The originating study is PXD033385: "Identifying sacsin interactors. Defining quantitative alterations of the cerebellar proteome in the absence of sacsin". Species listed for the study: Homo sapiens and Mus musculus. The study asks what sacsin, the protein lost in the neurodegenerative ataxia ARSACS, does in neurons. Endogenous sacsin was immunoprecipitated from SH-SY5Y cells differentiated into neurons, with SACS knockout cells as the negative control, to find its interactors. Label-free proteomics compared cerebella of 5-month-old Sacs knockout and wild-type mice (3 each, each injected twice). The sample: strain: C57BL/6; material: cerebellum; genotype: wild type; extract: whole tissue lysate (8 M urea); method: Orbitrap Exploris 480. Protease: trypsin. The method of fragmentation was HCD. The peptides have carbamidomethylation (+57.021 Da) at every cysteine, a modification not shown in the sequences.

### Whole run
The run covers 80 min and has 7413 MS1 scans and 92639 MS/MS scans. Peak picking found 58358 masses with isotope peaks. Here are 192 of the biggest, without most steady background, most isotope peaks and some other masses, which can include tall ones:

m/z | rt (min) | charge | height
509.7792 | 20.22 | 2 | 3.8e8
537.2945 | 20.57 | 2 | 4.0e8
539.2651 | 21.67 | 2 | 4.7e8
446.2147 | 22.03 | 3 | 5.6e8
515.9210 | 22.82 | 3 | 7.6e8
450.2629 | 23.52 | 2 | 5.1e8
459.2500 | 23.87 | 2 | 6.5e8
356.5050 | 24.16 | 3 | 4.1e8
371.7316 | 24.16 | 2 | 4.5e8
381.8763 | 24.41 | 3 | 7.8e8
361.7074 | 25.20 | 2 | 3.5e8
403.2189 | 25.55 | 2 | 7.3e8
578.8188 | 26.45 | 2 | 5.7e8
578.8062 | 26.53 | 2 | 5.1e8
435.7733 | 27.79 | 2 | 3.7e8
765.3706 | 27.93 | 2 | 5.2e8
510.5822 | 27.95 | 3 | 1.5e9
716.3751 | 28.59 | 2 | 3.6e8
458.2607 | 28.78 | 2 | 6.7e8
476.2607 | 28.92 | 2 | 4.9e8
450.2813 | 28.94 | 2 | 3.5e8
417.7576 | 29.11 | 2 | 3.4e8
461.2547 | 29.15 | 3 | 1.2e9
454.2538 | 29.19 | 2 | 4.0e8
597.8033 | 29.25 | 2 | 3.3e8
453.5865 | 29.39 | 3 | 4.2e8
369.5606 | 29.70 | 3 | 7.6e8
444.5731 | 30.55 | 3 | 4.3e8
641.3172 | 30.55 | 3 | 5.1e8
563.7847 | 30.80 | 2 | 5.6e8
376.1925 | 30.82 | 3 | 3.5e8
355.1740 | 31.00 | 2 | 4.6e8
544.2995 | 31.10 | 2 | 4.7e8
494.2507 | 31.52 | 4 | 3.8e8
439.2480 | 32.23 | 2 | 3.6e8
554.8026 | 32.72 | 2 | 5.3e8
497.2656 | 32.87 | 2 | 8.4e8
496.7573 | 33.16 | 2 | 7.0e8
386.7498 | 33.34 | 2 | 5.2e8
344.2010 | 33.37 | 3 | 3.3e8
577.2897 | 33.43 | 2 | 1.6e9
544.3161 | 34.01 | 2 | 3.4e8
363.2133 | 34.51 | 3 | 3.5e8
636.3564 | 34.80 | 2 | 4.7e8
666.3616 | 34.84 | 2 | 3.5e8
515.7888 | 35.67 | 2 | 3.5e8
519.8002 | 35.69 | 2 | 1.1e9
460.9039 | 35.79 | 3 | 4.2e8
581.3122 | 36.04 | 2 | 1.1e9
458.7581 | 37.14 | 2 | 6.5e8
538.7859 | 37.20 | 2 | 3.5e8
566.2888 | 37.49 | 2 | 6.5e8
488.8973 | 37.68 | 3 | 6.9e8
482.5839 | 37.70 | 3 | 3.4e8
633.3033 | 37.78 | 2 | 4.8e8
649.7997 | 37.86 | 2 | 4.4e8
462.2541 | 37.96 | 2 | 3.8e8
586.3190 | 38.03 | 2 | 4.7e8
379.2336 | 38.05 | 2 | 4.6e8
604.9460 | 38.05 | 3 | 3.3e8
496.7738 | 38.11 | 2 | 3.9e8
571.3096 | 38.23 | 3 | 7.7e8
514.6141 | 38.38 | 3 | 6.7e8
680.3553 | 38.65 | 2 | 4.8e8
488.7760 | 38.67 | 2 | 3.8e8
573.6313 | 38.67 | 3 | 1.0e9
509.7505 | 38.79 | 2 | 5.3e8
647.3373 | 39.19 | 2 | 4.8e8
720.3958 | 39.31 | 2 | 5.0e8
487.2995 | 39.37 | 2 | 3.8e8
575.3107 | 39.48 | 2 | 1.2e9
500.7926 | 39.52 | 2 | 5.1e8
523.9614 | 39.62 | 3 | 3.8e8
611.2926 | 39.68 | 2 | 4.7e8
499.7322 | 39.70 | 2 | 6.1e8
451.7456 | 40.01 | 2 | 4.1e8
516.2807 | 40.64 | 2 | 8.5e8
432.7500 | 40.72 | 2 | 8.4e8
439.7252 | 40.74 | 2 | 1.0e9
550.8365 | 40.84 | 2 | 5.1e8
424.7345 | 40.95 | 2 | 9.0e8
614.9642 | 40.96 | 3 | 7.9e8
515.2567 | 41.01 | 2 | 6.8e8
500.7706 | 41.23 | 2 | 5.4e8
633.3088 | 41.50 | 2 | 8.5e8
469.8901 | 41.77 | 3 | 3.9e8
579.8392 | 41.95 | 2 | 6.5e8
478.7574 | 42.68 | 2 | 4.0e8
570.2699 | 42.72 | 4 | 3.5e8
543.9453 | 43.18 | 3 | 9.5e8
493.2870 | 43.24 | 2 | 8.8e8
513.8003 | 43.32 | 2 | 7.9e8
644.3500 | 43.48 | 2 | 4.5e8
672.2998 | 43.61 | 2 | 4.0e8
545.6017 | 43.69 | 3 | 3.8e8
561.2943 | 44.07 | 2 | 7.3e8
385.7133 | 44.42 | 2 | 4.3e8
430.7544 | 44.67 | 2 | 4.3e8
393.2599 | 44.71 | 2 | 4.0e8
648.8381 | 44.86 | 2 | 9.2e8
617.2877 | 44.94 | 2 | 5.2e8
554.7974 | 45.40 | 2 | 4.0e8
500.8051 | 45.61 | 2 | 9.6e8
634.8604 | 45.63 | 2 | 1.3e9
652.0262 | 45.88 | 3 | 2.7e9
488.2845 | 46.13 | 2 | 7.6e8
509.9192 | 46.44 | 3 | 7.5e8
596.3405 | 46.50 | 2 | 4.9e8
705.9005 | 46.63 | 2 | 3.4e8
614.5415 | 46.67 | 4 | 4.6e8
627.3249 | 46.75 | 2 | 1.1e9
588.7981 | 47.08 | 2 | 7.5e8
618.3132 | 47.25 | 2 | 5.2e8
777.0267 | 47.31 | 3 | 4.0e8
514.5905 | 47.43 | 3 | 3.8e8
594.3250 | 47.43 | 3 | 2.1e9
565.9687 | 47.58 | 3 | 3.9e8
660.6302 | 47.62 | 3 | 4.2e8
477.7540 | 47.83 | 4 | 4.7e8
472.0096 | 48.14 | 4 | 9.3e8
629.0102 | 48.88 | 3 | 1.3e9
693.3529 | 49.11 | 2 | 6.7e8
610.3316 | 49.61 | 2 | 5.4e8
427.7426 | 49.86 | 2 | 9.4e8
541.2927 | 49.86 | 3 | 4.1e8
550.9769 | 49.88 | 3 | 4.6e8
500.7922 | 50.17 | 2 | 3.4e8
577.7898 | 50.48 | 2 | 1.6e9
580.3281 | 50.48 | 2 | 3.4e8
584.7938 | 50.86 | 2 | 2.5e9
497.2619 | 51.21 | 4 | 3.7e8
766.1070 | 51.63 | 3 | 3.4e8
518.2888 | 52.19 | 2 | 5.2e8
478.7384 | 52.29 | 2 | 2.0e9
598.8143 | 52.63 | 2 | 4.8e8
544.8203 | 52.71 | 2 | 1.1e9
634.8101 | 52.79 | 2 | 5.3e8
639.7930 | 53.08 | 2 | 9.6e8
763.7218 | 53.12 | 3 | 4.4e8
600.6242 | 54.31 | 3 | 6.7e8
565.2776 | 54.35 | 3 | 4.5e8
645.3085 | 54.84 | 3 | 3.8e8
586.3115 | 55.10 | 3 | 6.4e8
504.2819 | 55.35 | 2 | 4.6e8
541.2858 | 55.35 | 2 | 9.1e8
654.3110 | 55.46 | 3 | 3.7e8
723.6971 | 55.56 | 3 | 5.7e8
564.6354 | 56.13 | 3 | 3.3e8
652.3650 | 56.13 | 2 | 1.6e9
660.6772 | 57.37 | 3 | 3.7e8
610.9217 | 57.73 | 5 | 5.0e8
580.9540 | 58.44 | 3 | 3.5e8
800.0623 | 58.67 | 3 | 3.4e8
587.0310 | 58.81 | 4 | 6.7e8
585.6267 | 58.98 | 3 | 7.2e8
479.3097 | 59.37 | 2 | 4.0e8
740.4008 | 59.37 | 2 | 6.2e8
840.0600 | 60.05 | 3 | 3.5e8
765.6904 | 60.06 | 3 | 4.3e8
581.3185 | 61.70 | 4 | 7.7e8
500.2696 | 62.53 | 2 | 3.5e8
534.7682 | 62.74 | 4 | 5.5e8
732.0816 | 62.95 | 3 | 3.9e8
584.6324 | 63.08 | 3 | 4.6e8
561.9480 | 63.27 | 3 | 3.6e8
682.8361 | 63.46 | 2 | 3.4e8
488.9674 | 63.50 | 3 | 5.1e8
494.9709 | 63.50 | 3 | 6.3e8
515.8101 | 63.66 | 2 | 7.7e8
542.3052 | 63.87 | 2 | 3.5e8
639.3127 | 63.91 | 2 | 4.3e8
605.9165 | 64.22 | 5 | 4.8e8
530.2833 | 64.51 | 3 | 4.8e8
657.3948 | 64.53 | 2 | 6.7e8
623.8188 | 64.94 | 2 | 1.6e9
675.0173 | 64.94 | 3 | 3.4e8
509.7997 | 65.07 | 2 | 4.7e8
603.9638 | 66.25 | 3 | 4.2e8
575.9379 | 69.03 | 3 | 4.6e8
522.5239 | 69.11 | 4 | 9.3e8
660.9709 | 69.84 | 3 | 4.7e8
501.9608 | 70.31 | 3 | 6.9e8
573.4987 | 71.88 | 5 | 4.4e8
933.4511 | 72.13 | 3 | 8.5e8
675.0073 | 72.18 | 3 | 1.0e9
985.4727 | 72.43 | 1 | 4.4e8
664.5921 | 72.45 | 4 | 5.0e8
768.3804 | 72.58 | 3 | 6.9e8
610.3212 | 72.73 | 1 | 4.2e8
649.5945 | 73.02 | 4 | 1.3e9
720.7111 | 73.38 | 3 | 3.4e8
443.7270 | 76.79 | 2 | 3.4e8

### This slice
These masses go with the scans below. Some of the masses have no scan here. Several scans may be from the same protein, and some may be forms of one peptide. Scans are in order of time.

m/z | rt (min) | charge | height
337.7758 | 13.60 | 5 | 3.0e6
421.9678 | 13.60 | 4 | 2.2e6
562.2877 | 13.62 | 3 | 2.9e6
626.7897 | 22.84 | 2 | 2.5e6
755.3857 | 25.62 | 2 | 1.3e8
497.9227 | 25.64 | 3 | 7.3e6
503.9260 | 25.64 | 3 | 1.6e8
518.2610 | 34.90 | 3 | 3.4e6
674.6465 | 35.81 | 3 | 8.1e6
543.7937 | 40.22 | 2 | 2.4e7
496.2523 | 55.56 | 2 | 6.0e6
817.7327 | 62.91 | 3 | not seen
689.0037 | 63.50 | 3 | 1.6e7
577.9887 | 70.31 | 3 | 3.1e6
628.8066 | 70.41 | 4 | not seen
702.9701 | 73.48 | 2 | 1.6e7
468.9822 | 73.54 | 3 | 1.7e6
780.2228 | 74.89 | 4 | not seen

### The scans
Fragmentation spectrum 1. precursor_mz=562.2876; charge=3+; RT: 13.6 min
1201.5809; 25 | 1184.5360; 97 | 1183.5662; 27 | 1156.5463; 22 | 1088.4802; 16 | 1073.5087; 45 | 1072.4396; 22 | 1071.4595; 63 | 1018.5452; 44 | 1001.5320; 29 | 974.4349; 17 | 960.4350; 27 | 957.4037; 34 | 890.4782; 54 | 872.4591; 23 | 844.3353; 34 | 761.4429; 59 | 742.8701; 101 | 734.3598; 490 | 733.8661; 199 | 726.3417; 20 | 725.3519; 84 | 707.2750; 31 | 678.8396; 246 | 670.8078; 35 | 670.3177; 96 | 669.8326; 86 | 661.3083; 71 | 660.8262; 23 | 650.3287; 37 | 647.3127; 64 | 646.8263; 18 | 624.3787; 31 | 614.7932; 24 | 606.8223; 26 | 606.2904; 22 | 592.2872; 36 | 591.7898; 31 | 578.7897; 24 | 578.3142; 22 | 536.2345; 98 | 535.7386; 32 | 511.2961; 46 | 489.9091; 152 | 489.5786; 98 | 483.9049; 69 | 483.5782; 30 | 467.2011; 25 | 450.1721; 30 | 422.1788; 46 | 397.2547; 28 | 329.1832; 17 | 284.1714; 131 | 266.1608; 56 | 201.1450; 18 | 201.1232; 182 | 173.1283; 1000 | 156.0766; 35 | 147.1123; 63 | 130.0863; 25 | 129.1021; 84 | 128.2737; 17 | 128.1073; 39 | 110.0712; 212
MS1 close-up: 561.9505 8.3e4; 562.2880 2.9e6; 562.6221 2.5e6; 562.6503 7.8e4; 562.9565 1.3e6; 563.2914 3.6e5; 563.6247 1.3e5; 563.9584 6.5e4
Assigned peaks: immonium H 110.07, y1-H2O 129.10, y1-NH3 130.09, y1 147.11, a2 173.13, b2 201.12, y2-H2O 266.16, y2 284.17, b3 329.18, y3 397.25, y4 511.30, y9^2 578.31, b11-H2O^2 578.79, y10^2 606.82, y5 624.38, y11^2 650.33, y12-H2O^2 669.83, y12-NH3^2 670.32, y12^2 678.84, y13-H2O^2 733.87, y13-NH3^2 734.36, y13^2 742.87, y6 761.44, y7-H2O 872.46, y7 890.48, y8-NH3 1001.53, y8 1018.55, b11-H2O 1156.55
Peptide: TVQGSGHQEHINIHK [confident, 99%]

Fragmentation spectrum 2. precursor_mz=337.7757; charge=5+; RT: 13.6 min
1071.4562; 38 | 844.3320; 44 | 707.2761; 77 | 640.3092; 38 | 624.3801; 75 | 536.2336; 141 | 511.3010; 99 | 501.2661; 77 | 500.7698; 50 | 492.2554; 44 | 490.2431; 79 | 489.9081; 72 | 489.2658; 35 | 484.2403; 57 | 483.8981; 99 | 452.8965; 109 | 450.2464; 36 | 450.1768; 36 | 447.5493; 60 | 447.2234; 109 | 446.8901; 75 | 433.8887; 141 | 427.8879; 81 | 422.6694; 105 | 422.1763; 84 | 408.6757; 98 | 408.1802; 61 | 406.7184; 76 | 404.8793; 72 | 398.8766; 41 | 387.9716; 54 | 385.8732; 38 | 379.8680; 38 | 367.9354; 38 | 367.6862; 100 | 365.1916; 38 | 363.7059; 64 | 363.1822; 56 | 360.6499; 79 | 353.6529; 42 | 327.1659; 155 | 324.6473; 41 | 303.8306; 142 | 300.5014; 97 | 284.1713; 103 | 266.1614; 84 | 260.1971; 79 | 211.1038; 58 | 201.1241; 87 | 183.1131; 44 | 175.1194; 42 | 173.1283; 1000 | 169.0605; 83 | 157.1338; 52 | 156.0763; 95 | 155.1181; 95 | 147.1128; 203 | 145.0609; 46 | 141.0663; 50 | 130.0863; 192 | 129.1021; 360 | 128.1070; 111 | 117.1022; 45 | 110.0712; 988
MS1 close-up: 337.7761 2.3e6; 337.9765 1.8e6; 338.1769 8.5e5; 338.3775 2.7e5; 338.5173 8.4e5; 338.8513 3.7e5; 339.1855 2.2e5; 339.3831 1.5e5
The same neutral mass as scan 1, in a different charge state and at about the same time. Shared peaks include that scan's b2, y1, y2, y4 and y5.
Assigned peaks: immonium H 110.07, y1-H2O 129.10, y1-NH3 130.09, int(GS) 145.06, y1 147.11, a2 173.13, b2-H2O 183.11, b2 201.12, y2-H2O 266.16, y2 284.17, int(HIN) 365.19, y9^3 385.87, y10^3 404.88, y11^3 433.89, y12^3 452.90, y8-H2O^2 500.77, y8-NH3^2 501.27, y4 511.30, y5 624.38
Peptide: TVQGSGHQEHINIHK [confident, 99%]

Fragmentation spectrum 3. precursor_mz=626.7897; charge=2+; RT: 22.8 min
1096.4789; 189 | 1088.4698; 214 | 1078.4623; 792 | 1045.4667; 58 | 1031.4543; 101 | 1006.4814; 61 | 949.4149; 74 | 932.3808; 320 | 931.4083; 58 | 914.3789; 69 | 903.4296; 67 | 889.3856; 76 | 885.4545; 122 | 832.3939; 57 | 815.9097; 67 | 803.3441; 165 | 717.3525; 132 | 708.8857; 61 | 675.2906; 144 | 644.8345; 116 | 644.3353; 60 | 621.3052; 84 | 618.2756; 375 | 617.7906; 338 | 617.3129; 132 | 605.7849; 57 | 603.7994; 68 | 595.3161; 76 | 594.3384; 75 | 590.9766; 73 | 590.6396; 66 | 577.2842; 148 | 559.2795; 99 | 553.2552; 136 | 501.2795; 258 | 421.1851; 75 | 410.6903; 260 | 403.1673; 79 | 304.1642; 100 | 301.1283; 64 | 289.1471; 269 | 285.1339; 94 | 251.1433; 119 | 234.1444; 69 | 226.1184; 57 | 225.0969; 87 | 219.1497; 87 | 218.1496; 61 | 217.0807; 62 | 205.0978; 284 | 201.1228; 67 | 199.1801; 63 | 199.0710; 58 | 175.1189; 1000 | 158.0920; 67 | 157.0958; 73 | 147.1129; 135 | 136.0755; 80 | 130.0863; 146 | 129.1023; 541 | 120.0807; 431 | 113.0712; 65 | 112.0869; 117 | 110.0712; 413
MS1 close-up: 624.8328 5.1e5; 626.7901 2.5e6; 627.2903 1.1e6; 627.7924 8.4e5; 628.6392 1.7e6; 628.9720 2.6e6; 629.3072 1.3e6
Assigned peaks: immonium R-NH3 112.09, immonium F 120.08, int(GV-CO) 129.10, int(GV) 157.10, y1-NH3 158.09, y1 175.12, b2 205.10, b3 304.16, y6^2 410.69, y3 421.19, y9^2 553.26, y4-H2O 559.28, y4 577.28, precursor-H2O^2 617.79, precursor-NH3^2 618.28, y5-NH3 675.29, y6-NH3 803.34, b7 832.39, y7-H2O 931.41, y7-NH3 932.38, y7 949.41, y8-NH3 1031.45, b9 1078.46, y9-NH3 1088.47
Peptide: FGVEQDRMDR [confident, 99%]

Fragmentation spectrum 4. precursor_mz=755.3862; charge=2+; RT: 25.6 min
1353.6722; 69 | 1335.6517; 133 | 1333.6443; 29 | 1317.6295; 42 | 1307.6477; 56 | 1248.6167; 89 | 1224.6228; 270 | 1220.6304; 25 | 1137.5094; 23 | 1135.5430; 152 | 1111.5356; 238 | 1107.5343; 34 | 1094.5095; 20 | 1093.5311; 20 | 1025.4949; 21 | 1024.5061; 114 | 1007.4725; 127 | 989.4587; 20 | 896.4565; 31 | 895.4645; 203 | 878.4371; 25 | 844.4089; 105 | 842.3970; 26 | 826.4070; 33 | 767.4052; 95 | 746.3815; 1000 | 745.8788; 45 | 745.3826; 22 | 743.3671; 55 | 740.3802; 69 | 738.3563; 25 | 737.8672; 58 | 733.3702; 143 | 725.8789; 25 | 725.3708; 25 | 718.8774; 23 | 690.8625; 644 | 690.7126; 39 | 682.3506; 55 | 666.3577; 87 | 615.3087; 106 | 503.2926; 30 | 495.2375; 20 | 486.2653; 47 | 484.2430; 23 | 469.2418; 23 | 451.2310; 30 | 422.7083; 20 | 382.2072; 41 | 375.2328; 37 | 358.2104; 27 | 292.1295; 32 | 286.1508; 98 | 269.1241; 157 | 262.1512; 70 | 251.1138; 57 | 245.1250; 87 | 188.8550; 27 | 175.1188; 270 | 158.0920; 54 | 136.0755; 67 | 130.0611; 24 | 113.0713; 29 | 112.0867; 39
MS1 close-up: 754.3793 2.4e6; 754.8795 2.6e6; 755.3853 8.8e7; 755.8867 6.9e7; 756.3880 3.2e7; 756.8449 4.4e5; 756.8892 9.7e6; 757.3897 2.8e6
Assigned peaks: immonium R-NH3 112.09, immonium Y 136.08, y1-NH3 158.09, y1 175.12, y2-NH3 245.13, y2 262.15, b2-NH3 269.12, b2 286.15, int(YQ) 292.13, y3-NH3 358.21, y3 375.23, b3-NH3 382.21, b7^2 422.71, b4-NH3 469.24, b4 486.27, b8-H2O^2 495.24, y4 503.29, b5 615.31, y5 666.36, y11-NH3^2 682.35, y11^2 690.86, b6 743.37, precursor-H2O^2 746.38, y6 767.41, b7-H2O 826.41, b7 844.41, y7-NH3 878.44, y7 895.46, b8-H2O 989.46, b8 1007.47, y8 1024.51, y9-H2O 1093.53, y9-NH3 1094.51, a9 1107.53, y9 1111.54, b9 1135.54, a10 1220.63, y10 1224.62, b10 1248.62, b11-H2O 1317.63, b11 1335.65
Peptide: ERISEQTYQLSR [confident, 99%]

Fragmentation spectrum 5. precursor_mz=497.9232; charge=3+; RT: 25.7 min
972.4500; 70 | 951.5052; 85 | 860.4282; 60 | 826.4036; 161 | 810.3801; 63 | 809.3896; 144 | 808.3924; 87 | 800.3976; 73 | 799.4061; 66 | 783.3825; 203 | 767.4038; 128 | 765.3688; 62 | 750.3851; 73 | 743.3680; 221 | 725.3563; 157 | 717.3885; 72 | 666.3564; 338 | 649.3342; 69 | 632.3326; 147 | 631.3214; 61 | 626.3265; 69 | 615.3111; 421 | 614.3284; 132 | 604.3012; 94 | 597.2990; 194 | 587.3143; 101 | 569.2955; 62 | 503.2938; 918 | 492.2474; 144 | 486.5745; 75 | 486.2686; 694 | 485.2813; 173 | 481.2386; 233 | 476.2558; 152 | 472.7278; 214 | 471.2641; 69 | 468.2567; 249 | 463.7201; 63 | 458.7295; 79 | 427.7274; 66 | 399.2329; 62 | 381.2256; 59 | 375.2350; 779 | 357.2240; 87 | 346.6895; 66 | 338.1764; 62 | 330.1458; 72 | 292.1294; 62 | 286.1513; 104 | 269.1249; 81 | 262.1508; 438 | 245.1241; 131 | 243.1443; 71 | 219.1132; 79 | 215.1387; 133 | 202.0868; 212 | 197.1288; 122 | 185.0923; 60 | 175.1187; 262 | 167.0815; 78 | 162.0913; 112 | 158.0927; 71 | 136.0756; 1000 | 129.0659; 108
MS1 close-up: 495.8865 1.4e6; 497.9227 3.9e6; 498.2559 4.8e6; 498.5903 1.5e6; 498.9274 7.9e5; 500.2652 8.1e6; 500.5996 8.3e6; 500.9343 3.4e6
Against scan 4, this peptide measures about 18.01 Da lighter. Recurring here: scan 4's b4, b5, b6, y1, y2, y3, y4 and y5. Shifted by that mass: scan 4's b7 to 826.40.
Assigned peaks: immonium Y 136.08, y1-NH3 158.09, y1 175.12, y4-H2O^2 243.14, y2-NH3 245.12, y2 262.15, b2-NH3 269.12, b2 286.15, int(YQ) 292.13, y3-H2O 357.22, y3 375.24, b3-H2O 381.23, b3 399.23, b4-H2O 468.26, y4-H2O 485.28, b4 486.27, precursor-NH3^3 492.25, y4 503.29, a5 587.31, b5-H2O 597.30, b5 615.31, y5-NH3 649.33, y5 666.36, b6-H2O 725.36, b6 743.37, b7-H2O 808.39, b7 826.40, y7-NH3 860.43, b8-NH3 972.45
Peptide: ERISEQT[Dehydrated]YQLSR [likely, 80%]

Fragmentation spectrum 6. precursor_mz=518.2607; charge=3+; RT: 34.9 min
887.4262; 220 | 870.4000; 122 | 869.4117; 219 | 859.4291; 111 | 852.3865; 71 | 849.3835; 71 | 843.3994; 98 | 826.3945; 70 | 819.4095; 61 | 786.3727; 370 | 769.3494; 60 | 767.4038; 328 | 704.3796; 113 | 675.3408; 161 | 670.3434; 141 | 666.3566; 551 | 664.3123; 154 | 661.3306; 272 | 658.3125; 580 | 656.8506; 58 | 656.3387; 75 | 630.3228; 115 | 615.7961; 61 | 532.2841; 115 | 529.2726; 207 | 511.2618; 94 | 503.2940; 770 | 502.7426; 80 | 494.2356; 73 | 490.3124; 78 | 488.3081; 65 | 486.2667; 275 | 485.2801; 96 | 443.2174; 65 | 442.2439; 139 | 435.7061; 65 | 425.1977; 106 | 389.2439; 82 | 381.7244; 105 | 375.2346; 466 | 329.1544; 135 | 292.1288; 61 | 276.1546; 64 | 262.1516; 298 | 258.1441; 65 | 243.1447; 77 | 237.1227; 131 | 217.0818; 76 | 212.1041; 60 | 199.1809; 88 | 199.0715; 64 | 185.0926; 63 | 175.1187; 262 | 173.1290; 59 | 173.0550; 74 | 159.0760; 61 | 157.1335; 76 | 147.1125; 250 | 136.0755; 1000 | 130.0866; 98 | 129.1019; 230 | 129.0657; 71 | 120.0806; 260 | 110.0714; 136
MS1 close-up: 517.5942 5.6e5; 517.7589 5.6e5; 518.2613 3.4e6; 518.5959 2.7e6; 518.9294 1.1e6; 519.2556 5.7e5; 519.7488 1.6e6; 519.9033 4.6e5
Relative to scan 4, the neutral mass is about 43.00 Da heavier. Shared peaks include that scan's y1, y2, y3, y4, y5 and y6. Shifted by that mass: that scan's b2 to 329.15, b4 to 529.27, b5 to 658.31, b6 to 786.37, b7 to 887.43.
Assigned peaks: immonium Y 136.08, b1 173.06, y1 175.12, int(SE-H2O) 199.07, int(SE) 217.08, y4-H2O^2 243.14, y2 262.15, int(YQ) 292.13, b2 329.15, y3 375.23, b7-NH3^2 435.71, b3 442.24, y4-H2O 485.28, y4-NH3 486.27, y4 503.29, b4-H2O 511.26, b4 529.27, a5 630.32, b5 658.31, y5 666.36, y6 767.40, b6-NH3 769.35, b6 786.37, a7 859.43, b7-H2O 869.41, b7-NH3 870.40, b7 887.43
Peptide: [Carbamyl]-ERISEQTYQLSR [probable, 85%]

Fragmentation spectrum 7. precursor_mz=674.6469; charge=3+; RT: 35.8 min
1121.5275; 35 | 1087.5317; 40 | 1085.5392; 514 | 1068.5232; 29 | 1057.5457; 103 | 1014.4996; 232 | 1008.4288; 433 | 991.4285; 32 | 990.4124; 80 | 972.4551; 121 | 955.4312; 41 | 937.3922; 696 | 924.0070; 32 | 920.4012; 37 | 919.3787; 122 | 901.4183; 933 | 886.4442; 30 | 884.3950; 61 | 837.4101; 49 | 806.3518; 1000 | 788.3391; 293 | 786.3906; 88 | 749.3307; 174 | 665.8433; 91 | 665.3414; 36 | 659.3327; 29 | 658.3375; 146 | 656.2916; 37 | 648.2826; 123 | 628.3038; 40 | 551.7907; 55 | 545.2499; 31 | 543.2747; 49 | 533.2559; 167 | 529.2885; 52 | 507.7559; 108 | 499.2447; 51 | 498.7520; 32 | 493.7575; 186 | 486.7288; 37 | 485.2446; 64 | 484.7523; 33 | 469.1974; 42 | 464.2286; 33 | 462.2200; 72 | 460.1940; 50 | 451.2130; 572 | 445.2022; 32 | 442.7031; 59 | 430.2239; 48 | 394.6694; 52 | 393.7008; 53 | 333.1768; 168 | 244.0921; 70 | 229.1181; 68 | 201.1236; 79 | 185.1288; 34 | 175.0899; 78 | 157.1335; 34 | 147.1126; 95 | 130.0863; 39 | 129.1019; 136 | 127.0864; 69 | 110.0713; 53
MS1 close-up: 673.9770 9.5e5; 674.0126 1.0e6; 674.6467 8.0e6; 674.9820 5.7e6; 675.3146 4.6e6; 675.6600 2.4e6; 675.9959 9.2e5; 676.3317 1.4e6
Assigned peaks: y1-H2O 129.10, y1-NH3 130.09, y1 147.11, int(LA-CO) 157.13, int(LA) 185.13, int(VE-CO) 201.12, int(VE) 229.12, int(QD) 244.09, y3 333.18, b6^2 393.70, b3 430.22, b7-NH3^2 442.70, b7^2 451.21, y9-H2O^2 460.19, y4 462.22, y9^2 469.20, b8-H2O^2 498.75, b8-NH3^2 499.24, b8^2 507.76, b4 529.29, y5 533.26, b9^2 543.27, int(CRVE) 545.25, b11-H2O^2 628.30, y6 648.28, b5 658.34, y7 749.33, b6 786.39, y8-H2O 788.34, y8 806.35, b7-NH3 884.40, b7 901.42, y9-H2O 919.38, y9 937.39, y10-H2O 990.41, y10 1008.43, b8 1014.50, a9 1057.55, b9-NH3 1068.52, b9 1085.54
Peptide: LCRVEQDLAMGTDAEGEK [confident, 99%]

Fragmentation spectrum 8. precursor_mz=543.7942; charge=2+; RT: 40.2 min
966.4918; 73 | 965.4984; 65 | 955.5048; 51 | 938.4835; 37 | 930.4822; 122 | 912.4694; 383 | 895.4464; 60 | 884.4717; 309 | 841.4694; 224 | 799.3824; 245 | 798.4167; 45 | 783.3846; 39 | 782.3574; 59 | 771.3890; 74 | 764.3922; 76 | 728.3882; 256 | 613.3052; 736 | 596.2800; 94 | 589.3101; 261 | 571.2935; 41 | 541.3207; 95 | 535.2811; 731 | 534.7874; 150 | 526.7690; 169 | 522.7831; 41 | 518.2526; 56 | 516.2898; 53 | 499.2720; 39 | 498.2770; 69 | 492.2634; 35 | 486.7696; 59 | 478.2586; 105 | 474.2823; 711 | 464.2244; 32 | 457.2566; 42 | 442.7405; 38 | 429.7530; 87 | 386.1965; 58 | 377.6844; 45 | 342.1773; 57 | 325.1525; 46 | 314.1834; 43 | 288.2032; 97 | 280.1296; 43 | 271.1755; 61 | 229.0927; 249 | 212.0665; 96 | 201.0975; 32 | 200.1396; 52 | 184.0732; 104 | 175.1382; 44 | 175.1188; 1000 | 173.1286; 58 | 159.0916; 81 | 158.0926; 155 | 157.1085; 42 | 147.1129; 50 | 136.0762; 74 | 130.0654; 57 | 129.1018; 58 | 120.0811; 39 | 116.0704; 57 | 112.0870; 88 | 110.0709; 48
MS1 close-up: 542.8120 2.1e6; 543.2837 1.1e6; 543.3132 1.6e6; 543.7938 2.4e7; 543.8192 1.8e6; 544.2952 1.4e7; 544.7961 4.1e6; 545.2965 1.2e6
Assigned peaks: immonium R-NH3 112.09, y1-H2O 157.11, y1-NH3 158.09, immonium W 159.09, y1 175.12, a2 201.10, b2-NH3 212.07, b2 229.09, y2-NH3 271.18, y2 288.20, a3 314.18, b3-NH3 325.15, b3 342.18, y6^2 429.75, y3-NH3 457.26, y3 474.28, y7-NH3^2 478.26, y7^2 486.77, b4 498.28, precursor-H2O^2 534.79, precursor-NH3^2 535.28, y4-H2O 571.29, y4 589.31, b5-NH3 596.28, b5 613.31, y5-NH3 728.39, a6 771.39, b6-NH3 782.36, b6 799.38, y6-NH3 841.47, a7 884.47, b7-NH3 895.45, b7 912.47, y7-NH3 955.50
Peptide: NNLRDWLR [confident, 99%]

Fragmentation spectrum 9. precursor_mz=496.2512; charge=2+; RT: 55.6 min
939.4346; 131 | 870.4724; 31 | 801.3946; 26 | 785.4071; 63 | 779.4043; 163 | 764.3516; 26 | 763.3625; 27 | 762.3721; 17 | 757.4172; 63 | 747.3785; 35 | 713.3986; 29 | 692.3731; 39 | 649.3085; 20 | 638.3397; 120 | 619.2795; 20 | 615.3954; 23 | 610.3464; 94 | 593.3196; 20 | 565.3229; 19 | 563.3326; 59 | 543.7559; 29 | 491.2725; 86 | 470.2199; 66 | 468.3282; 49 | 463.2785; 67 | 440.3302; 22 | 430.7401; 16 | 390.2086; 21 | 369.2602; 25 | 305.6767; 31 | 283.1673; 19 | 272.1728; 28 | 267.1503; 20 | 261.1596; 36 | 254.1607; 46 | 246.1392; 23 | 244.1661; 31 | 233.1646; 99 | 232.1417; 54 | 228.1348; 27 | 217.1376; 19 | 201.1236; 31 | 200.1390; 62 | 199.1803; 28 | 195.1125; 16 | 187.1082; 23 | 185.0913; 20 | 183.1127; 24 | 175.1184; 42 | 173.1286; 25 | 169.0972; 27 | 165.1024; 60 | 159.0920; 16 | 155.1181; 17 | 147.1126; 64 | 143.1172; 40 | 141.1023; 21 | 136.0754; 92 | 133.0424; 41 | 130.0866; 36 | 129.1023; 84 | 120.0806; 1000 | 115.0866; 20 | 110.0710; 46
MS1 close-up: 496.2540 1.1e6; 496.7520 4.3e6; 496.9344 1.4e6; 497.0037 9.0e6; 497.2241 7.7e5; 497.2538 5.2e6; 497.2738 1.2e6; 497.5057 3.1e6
Assigned peaks: no ion series assigned
Peptide: unassigned

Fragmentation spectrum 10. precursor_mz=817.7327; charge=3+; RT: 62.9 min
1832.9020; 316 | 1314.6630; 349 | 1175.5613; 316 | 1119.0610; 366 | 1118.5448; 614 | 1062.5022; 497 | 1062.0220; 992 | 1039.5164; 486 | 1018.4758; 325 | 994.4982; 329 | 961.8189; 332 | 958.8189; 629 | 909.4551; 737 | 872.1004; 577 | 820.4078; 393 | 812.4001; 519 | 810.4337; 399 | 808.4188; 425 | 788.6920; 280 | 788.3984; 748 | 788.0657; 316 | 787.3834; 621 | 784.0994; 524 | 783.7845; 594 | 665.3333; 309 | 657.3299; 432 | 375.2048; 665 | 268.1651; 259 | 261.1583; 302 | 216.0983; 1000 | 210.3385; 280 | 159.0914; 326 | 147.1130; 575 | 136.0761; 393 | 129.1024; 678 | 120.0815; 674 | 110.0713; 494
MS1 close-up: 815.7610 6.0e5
Assigned peaks: immonium F 120.08, y1-H2O 129.10, y1 147.11, b2 216.10, y3 375.20, y11-H2O^2 657.33, y13^2 788.40, y15^2 909.46, y17^2 1018.48, y18^2 1062.02, y19^2 1118.54, y10 1175.56
Peptide: TNLSSMELPFRNDFAQPQPMK [probable, 90%]

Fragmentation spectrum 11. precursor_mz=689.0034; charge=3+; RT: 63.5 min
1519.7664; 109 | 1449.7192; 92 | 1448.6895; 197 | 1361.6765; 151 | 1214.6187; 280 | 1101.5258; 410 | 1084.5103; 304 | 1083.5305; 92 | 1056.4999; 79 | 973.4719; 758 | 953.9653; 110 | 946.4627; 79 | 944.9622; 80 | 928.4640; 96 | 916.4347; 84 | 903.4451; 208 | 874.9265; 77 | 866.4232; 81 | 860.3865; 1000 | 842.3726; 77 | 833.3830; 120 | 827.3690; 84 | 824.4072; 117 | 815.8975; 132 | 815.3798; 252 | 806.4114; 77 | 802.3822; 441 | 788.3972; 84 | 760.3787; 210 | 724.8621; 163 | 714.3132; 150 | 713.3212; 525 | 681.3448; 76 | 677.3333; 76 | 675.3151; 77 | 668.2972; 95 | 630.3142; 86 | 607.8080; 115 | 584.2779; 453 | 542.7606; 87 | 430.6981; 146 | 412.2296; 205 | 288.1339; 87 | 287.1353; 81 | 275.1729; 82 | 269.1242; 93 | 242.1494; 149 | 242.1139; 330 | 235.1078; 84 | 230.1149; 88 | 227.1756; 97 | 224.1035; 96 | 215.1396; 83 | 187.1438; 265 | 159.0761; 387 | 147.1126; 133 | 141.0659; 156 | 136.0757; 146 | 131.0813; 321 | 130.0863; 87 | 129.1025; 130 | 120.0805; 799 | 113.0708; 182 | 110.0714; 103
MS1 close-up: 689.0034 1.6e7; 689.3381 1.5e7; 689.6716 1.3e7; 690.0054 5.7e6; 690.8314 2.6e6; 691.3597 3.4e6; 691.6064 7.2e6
Assigned peaks: immonium H 110.07, immonium F 120.08, y1-H2O 129.10, y1-NH3 130.09, a2 131.08, b2-H2O 141.07, y1 147.11, b2 159.08, int(TQ) 230.11, int(SF) 235.11, b3-H2O 242.11, int(LQ) 242.15, int(GTQ-H2O) 269.12, y2 275.17, int(GTQ) 287.14, y3 412.23, y7^2 430.70, y9-NH3^2 542.76, y5 584.28, y10^2 607.81, y11^2 681.34, y6 713.32, y12^2 724.86, y13^2 760.38, y14-NH3^2 815.90, y14^2 824.41, b9-H2O 833.38, y7-H2O 842.37, y7 860.39, y15-NH3^2 866.42, y15^2 874.93, y16^2 903.45, y17-H2O^2 944.96, b10-H2O 946.46, y17^2 953.97, y8 973.47, y9-H2O 1083.53, y9-NH3 1084.51, y9 1101.53, y10 1214.62, y11 1361.68, y13 1519.77
Peptide: GTTGTQASFLQLFEGDHQK [confident, 99%]

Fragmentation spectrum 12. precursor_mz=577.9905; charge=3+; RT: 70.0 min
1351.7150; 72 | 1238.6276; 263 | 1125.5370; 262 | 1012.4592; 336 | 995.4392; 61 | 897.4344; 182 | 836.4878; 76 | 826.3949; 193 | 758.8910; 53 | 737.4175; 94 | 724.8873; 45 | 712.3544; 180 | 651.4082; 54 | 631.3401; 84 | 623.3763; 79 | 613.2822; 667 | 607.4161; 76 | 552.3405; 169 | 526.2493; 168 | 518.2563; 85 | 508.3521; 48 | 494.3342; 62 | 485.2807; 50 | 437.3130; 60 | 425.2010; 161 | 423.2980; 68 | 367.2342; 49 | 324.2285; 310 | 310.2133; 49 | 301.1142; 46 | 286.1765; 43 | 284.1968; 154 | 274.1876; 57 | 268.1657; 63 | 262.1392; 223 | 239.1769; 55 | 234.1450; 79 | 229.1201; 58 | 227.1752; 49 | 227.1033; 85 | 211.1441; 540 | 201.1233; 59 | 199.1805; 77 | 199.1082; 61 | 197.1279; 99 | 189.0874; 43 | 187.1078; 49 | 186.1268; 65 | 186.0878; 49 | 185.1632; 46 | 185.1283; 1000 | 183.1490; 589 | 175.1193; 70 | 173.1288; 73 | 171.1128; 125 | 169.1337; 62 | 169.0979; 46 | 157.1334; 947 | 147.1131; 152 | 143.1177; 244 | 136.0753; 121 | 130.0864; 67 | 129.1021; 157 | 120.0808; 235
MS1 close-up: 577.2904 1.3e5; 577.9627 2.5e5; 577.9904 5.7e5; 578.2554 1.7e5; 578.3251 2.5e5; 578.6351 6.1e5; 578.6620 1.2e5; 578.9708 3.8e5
Assigned peaks: y1-H2O 129.10, y1-NH3 130.09, immonium Y 136.08, y1 147.11, a2 157.13, int(VS-H2O) 169.10, int(VP-CO) 169.13, int(PI-CO) 183.15, b2 185.13, int(AN) 186.09, int(VS) 187.11, int(ST) 189.09, int(VP) 197.13, int(IL-CO) 199.18, int(LD-CO) 201.12, int(PI) 211.14, int(IL) 227.18, int(LD) 229.12, y2 262.14, b3 284.20, int(DAN) 301.11, int(IVP) 310.21, int(PIL) 324.23, int(IVPI) 423.30, y3 425.20, int(PILL) 437.31, b5 494.33, y4 526.25, int(PILLD) 552.34, b6 607.42, y5 613.28, int(PILLDA) 623.38, y6 712.35, y13^2 724.89, y7 826.39, y8 897.43, y9-NH3 995.44, y9 1012.46, y10 1125.54, y11 1238.63, y12 1351.72
Peptide: AIVPILLDANVSTYDK [confident, 99%]

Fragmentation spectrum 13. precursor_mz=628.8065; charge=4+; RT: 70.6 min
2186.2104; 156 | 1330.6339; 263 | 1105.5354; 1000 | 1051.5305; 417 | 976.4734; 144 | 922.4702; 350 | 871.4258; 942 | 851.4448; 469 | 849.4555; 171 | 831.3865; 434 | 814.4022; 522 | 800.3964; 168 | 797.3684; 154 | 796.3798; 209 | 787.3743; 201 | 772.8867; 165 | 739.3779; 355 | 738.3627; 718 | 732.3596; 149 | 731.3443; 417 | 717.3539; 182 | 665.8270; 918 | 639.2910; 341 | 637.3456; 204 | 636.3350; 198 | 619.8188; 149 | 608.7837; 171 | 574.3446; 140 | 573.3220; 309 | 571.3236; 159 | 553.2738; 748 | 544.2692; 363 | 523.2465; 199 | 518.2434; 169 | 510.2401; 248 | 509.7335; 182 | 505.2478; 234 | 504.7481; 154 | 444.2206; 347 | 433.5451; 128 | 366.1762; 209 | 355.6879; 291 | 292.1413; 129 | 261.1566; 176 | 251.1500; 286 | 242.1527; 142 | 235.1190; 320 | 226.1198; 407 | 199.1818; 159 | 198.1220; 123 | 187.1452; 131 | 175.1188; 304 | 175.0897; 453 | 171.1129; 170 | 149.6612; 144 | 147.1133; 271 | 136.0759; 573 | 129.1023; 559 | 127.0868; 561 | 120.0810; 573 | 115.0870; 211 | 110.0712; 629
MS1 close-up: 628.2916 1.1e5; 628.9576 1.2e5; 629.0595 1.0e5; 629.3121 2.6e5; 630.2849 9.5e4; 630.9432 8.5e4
Assigned peaks: immonium H 110.07, int(AV) 171.11, a2 175.09, y1 175.12, int(PQ-CO) 198.12, int(PQ) 226.12, int(PH) 235.12, int(LH) 251.15, int(PHG) 292.14, int(DLH) 366.18, y11^3 444.22, y8^2 504.75, y9^2 553.27, y10-NH3^2 608.78, b6 639.29, y11^2 665.83, y5 717.35, y12^2 731.34, y19^3 732.36, b7 738.36, y6-NH3 797.37, y6 814.40, y14^2 831.39, b8 851.44, y7 871.43, b9 922.47, b10 1051.53, y9 1105.54, y11 1330.63
Peptide: AMDLHAVLAEMPQPHGPPMQWR [confident, 99%]

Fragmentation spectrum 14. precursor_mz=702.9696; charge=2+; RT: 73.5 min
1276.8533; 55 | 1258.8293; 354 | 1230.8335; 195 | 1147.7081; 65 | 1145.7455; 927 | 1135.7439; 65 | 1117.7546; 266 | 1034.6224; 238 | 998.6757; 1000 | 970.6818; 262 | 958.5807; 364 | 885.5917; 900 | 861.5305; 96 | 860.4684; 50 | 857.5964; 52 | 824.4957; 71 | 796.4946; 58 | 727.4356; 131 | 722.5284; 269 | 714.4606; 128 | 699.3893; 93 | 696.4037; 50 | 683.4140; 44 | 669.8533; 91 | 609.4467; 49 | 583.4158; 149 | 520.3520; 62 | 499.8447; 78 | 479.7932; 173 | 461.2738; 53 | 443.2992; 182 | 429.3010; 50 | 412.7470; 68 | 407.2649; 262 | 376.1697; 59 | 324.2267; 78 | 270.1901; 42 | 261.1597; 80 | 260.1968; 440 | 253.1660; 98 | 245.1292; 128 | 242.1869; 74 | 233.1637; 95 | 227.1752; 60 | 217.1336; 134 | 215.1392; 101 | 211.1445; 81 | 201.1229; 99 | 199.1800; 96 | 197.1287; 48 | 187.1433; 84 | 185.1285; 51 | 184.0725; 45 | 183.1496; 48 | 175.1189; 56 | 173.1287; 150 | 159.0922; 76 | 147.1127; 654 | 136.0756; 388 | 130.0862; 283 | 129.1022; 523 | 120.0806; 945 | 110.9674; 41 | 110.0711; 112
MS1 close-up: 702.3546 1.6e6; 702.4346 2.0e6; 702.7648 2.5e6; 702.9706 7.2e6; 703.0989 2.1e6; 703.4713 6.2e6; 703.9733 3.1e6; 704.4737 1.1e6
Assigned peaks: immonium F 120.08, y1-H2O 129.10, y1-NH3 130.09, immonium Y 136.08, y1 147.11, int(II-CO) 199.18, int(II) 227.18, int(IF-CO) 233.16, y2-H2O 242.19, b2-NH3 253.17, y2 260.20, int(IF) 261.16, b2 270.19, y3 407.26, b7^2 443.30, b8^2 499.84, y4 520.35, b5 609.45, y5 683.41, b6 722.53, y6 796.49, a7 857.60, b7 885.59, a8 970.68, b8 998.68, a9 1117.75, y9 1135.74, b9 1145.75, a10 1230.83, b10 1258.83
Peptide: IRIILLYIFLK [confident, 99%]

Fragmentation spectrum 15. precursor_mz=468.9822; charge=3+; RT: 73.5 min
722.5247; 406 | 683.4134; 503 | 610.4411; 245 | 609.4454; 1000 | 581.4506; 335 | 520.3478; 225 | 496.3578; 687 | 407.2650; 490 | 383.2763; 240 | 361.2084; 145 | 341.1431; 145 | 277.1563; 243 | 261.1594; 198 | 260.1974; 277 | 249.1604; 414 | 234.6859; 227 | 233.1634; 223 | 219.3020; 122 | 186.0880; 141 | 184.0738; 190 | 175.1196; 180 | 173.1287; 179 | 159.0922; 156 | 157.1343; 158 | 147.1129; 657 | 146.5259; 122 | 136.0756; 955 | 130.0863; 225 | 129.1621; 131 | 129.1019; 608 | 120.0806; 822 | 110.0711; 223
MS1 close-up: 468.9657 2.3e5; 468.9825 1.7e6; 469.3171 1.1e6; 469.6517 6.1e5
Same neutral mass as scan 14, at another charge and at about the same time. The peaks in common include that scan's b5, b6, y1, y2, y3, y4 and y5.
Assigned peaks: immonium F 120.08, y1-H2O 129.10, y1-NH3 130.09, immonium Y 136.08, y1 147.11, int(IF-CO) 233.16, int(LY-CO) 249.16, y2 260.20, int(IF) 261.16, int(LY) 277.16, b3 383.28, y3 407.27, b4 496.36, y4 520.35, a5 581.45, b5 609.45, y5 683.41, b6 722.52
Peptide: IRIILLYIFLK [confident, 99%]

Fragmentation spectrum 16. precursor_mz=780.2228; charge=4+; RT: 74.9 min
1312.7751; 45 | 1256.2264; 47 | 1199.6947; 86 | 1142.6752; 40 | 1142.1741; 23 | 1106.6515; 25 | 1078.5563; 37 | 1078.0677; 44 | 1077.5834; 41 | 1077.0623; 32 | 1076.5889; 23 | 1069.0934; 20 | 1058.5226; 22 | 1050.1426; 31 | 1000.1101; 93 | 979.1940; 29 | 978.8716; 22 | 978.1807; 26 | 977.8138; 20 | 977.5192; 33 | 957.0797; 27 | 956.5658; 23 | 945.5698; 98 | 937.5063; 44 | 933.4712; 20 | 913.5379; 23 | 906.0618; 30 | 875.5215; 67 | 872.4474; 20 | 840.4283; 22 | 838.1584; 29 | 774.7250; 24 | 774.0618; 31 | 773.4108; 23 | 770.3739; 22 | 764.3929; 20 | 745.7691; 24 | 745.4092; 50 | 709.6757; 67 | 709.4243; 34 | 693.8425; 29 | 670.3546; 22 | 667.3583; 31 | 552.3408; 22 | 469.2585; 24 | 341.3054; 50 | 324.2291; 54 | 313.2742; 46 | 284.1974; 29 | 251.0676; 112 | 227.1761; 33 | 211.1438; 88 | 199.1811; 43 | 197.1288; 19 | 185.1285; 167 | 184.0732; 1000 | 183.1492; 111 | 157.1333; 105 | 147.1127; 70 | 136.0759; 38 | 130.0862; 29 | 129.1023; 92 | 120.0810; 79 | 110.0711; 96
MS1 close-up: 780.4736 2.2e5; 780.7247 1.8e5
Against scan 12, the neutral mass is about 1385.91 Da heavier. Recurring here: that scan's b2, b3 and y1.
Assigned peaks: immonium F 120.08, y1-H2O 129.10, y1-NH3 130.09, immonium Y 136.08, y1 147.11, a2 157.13, b2 185.13, b3 284.20, int(PIL) 324.23, int(PILLD) 552.34, y24^4 709.42, y24^4 13C 709.68, y22^3 875.52, y14^2 906.06, y24^3 945.57, y16^2 1000.11, y18^2 1106.65, y19^2 1142.17, y19^2 13C 1142.68, y20^2 1199.69, y21^2 1256.23, y22^2 1312.78
Peptide: AIVPILLDANVSTYDKIRIILLYIFLK [probable, 90%]

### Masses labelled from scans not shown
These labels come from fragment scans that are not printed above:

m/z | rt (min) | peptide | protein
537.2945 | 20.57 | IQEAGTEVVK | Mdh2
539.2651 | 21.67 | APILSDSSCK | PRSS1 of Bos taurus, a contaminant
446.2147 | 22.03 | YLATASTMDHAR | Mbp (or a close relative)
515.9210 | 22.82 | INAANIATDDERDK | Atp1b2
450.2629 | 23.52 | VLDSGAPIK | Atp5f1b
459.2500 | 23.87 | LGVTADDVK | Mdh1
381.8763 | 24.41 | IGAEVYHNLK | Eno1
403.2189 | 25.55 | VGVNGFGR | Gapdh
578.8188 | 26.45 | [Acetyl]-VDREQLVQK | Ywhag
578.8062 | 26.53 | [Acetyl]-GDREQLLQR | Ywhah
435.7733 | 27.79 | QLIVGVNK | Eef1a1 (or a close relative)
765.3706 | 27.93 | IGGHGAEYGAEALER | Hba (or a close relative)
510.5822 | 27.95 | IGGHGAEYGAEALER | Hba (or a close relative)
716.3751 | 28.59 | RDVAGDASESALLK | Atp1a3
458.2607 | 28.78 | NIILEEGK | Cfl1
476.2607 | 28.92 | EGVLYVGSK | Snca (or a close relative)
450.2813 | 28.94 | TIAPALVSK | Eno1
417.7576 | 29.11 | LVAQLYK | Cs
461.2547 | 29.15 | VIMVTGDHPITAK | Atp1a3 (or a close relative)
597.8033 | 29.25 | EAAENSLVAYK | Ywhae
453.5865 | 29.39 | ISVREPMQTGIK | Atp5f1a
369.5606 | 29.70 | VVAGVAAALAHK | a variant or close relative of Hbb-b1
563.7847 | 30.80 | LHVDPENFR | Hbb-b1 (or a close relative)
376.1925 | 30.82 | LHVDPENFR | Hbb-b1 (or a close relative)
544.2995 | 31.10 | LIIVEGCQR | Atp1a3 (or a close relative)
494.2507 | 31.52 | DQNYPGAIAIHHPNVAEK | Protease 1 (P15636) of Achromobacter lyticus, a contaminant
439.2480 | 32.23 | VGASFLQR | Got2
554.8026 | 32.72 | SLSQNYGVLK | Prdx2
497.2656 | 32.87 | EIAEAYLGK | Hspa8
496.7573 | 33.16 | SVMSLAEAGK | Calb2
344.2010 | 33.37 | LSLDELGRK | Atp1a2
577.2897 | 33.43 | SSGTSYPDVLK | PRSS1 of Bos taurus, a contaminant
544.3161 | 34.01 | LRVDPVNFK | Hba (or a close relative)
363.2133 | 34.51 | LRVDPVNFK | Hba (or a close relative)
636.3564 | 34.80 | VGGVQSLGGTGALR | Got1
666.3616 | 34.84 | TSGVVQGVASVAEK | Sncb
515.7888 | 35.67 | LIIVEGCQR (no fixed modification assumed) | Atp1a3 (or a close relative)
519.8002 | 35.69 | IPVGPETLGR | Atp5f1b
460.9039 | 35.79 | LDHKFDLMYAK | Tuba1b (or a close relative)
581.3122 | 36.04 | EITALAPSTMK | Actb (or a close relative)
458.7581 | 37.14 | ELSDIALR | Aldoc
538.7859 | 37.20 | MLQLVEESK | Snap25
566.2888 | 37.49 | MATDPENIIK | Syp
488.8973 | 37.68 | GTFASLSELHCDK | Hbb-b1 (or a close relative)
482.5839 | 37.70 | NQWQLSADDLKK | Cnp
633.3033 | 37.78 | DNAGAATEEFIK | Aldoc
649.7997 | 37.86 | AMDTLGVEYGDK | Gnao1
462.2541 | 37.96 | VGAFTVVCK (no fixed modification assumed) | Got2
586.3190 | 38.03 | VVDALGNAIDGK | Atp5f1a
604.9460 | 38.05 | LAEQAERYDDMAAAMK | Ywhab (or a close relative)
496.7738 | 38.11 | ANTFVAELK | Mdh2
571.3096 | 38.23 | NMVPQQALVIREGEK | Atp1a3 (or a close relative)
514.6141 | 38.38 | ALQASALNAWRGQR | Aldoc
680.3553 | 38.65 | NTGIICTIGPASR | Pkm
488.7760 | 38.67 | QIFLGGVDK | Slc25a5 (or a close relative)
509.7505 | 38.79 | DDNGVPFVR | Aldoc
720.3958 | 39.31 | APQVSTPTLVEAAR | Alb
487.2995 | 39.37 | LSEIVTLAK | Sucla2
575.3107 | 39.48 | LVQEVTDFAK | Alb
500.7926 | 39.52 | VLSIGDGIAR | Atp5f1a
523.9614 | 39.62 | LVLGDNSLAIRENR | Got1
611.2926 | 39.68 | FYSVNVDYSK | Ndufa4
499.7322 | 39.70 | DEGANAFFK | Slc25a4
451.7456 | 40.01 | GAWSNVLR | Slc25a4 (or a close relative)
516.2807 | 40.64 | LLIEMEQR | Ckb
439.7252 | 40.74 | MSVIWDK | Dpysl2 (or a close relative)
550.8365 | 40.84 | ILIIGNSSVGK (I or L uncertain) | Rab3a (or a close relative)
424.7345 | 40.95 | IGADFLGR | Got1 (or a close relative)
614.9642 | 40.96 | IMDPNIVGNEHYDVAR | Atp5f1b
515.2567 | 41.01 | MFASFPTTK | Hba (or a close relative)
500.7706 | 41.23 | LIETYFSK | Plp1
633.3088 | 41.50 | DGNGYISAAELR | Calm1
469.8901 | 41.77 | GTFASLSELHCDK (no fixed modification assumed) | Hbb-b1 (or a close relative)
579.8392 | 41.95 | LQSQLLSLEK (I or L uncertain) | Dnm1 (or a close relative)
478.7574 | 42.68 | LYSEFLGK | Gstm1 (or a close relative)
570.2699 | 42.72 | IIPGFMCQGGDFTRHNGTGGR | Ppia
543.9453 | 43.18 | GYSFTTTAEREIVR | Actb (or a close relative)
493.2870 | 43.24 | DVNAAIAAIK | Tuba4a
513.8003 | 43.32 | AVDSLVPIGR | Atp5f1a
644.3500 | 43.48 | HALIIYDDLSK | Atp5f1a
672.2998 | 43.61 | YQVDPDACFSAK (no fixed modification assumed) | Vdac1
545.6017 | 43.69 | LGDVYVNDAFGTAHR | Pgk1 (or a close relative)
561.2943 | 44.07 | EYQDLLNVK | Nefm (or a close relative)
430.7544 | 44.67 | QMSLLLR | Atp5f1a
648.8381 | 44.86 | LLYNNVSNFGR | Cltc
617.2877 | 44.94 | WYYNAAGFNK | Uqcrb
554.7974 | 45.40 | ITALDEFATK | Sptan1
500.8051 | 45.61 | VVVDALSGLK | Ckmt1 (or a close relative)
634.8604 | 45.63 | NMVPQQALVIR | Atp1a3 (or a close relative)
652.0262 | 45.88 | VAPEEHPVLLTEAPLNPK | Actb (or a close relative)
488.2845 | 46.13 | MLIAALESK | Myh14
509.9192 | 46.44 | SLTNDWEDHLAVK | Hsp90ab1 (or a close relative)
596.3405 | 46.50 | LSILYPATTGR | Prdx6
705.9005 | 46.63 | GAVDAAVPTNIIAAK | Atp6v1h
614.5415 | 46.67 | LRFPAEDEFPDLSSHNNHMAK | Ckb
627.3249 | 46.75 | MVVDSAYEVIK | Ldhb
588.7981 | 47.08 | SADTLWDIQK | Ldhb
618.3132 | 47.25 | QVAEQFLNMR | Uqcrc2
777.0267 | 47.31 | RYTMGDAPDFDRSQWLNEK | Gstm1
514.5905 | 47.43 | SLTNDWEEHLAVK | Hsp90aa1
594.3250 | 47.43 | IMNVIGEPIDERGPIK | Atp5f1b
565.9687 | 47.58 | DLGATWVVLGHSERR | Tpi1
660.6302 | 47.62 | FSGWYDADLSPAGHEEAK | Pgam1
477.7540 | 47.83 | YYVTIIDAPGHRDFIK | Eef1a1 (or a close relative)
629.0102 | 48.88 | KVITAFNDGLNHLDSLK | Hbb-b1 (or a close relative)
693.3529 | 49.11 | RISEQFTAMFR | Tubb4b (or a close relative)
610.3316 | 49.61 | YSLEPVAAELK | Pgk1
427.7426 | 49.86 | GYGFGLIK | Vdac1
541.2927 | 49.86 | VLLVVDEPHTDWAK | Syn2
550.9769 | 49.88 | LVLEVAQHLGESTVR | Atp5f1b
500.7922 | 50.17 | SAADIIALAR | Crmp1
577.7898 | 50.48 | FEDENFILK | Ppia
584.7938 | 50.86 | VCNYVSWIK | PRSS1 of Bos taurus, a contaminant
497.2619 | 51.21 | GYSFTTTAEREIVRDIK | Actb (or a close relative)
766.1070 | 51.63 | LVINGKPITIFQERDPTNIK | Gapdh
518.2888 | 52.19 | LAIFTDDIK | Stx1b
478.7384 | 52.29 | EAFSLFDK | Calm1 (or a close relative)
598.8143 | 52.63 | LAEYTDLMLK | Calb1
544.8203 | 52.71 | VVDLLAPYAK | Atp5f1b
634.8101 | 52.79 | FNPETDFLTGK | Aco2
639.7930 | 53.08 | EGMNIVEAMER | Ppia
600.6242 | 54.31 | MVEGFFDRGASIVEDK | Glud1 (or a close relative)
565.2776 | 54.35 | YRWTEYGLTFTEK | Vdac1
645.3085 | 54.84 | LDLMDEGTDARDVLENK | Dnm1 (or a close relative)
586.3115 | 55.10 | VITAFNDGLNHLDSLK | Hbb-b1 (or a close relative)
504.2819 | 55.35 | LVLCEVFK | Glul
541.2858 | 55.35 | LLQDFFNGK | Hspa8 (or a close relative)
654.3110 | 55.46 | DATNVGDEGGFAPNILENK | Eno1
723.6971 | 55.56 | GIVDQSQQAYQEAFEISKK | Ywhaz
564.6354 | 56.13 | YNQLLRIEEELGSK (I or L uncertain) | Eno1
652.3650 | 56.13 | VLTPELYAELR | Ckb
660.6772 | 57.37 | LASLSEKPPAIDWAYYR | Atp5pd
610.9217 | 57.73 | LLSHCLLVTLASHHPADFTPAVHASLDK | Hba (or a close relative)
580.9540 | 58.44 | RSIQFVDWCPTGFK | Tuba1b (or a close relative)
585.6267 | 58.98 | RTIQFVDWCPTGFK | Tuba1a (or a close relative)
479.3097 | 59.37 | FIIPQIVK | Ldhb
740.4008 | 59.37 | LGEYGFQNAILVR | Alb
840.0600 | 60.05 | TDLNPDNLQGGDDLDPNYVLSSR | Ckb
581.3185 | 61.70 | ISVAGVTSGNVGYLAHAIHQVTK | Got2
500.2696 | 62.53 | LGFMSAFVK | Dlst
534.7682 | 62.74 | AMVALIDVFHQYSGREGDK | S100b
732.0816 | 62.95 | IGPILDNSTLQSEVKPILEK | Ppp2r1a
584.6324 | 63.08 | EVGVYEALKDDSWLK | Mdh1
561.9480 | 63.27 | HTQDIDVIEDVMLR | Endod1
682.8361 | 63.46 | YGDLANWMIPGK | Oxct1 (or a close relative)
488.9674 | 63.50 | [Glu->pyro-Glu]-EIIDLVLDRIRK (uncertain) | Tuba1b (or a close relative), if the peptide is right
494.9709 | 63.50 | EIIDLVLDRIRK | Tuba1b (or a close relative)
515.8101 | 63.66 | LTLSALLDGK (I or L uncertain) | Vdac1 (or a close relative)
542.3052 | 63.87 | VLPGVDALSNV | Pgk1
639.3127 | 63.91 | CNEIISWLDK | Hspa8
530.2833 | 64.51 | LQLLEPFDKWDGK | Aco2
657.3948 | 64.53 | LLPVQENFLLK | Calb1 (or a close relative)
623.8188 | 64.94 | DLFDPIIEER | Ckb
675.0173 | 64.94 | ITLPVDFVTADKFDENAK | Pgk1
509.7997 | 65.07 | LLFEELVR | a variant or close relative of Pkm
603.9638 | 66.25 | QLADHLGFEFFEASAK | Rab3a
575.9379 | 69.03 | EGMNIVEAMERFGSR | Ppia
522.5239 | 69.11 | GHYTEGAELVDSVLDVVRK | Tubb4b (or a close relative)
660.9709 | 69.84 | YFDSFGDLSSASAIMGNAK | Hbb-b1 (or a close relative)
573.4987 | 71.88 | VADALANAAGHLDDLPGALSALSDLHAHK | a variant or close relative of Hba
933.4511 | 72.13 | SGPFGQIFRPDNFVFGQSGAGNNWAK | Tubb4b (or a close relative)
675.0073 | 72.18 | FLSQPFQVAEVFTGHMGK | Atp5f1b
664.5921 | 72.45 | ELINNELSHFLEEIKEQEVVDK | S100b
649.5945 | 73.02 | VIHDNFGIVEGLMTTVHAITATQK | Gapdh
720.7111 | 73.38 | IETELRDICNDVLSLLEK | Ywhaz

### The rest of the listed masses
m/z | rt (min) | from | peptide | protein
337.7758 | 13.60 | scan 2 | TVQGSGHQEHINIHK | Cttn
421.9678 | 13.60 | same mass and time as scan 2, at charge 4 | TVQGSGHQEHINIHK | Cttn
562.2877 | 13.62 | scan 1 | TVQGSGHQEHINIHK | Cttn
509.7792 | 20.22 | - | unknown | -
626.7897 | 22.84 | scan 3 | FGVEQDRMDR | Cttn
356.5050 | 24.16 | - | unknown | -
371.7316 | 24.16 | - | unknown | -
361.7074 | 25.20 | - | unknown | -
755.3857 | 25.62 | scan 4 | ERISEQTYQLSR | Stxbp1
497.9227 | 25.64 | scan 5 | ERISEQT[Dehydrated]YQLSR (uncertain) | Stxbp1, if the peptide is right
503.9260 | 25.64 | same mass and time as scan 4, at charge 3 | ERISEQTYQLSR | Stxbp1
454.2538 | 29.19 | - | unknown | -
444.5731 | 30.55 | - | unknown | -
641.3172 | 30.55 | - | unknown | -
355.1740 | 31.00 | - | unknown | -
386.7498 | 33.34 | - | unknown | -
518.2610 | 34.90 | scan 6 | [Carbamyl]-ERISEQTYQLSR | Stxbp1
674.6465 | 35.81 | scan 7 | LCRVEQDLAMGTDAEGEK | Stxbp1
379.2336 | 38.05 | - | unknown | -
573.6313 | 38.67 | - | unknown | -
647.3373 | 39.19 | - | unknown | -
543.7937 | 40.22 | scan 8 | NNLRDWLR | Rpl22l1 (or a close relative)
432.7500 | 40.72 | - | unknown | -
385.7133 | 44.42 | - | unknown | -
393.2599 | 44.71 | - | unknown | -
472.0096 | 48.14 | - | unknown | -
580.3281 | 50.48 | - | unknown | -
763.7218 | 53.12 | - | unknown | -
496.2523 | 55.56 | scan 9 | unknown | -
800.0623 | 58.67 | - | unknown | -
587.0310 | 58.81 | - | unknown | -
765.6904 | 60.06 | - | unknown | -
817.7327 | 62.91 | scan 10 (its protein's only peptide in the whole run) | TNLSSMELPFRNDFAQPQPMK | Neto2 (rests on one peptide)
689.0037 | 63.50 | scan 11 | GTTGTQASFLQLFEGDHQK | Adsl
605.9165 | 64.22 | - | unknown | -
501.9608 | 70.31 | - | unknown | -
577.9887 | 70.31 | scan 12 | AIVPILLDANVSTYDK | Stxbp1
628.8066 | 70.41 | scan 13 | AMDLHAVLAEMPQPHGPPMQWR | Nrbp2
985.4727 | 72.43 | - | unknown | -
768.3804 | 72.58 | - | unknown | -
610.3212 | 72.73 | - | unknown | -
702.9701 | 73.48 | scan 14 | IRIILLYIFLK | Stxbp1
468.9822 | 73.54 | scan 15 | IRIILLYIFLK | Stxbp1
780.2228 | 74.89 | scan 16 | AIVPILLDANVSTYDKIRIILLYIFLK | Stxbp1
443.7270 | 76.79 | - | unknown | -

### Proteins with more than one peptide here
- Scans 1, 2 and 3: 2 peptides of Src substrate cortactin (Cttn, Q60598). These scans cover residues 43-57 and 88-97 of its 546 residues.
- Scans 4, 6, 7, 12, 14, 15 and 16: 5 peptides of Syntaxin-binding protein 1 (Stxbp1, O08599). These scans cover residues 365-382, 389-415 and 466-477 of its 594 residues. Scan 5 may belong here too.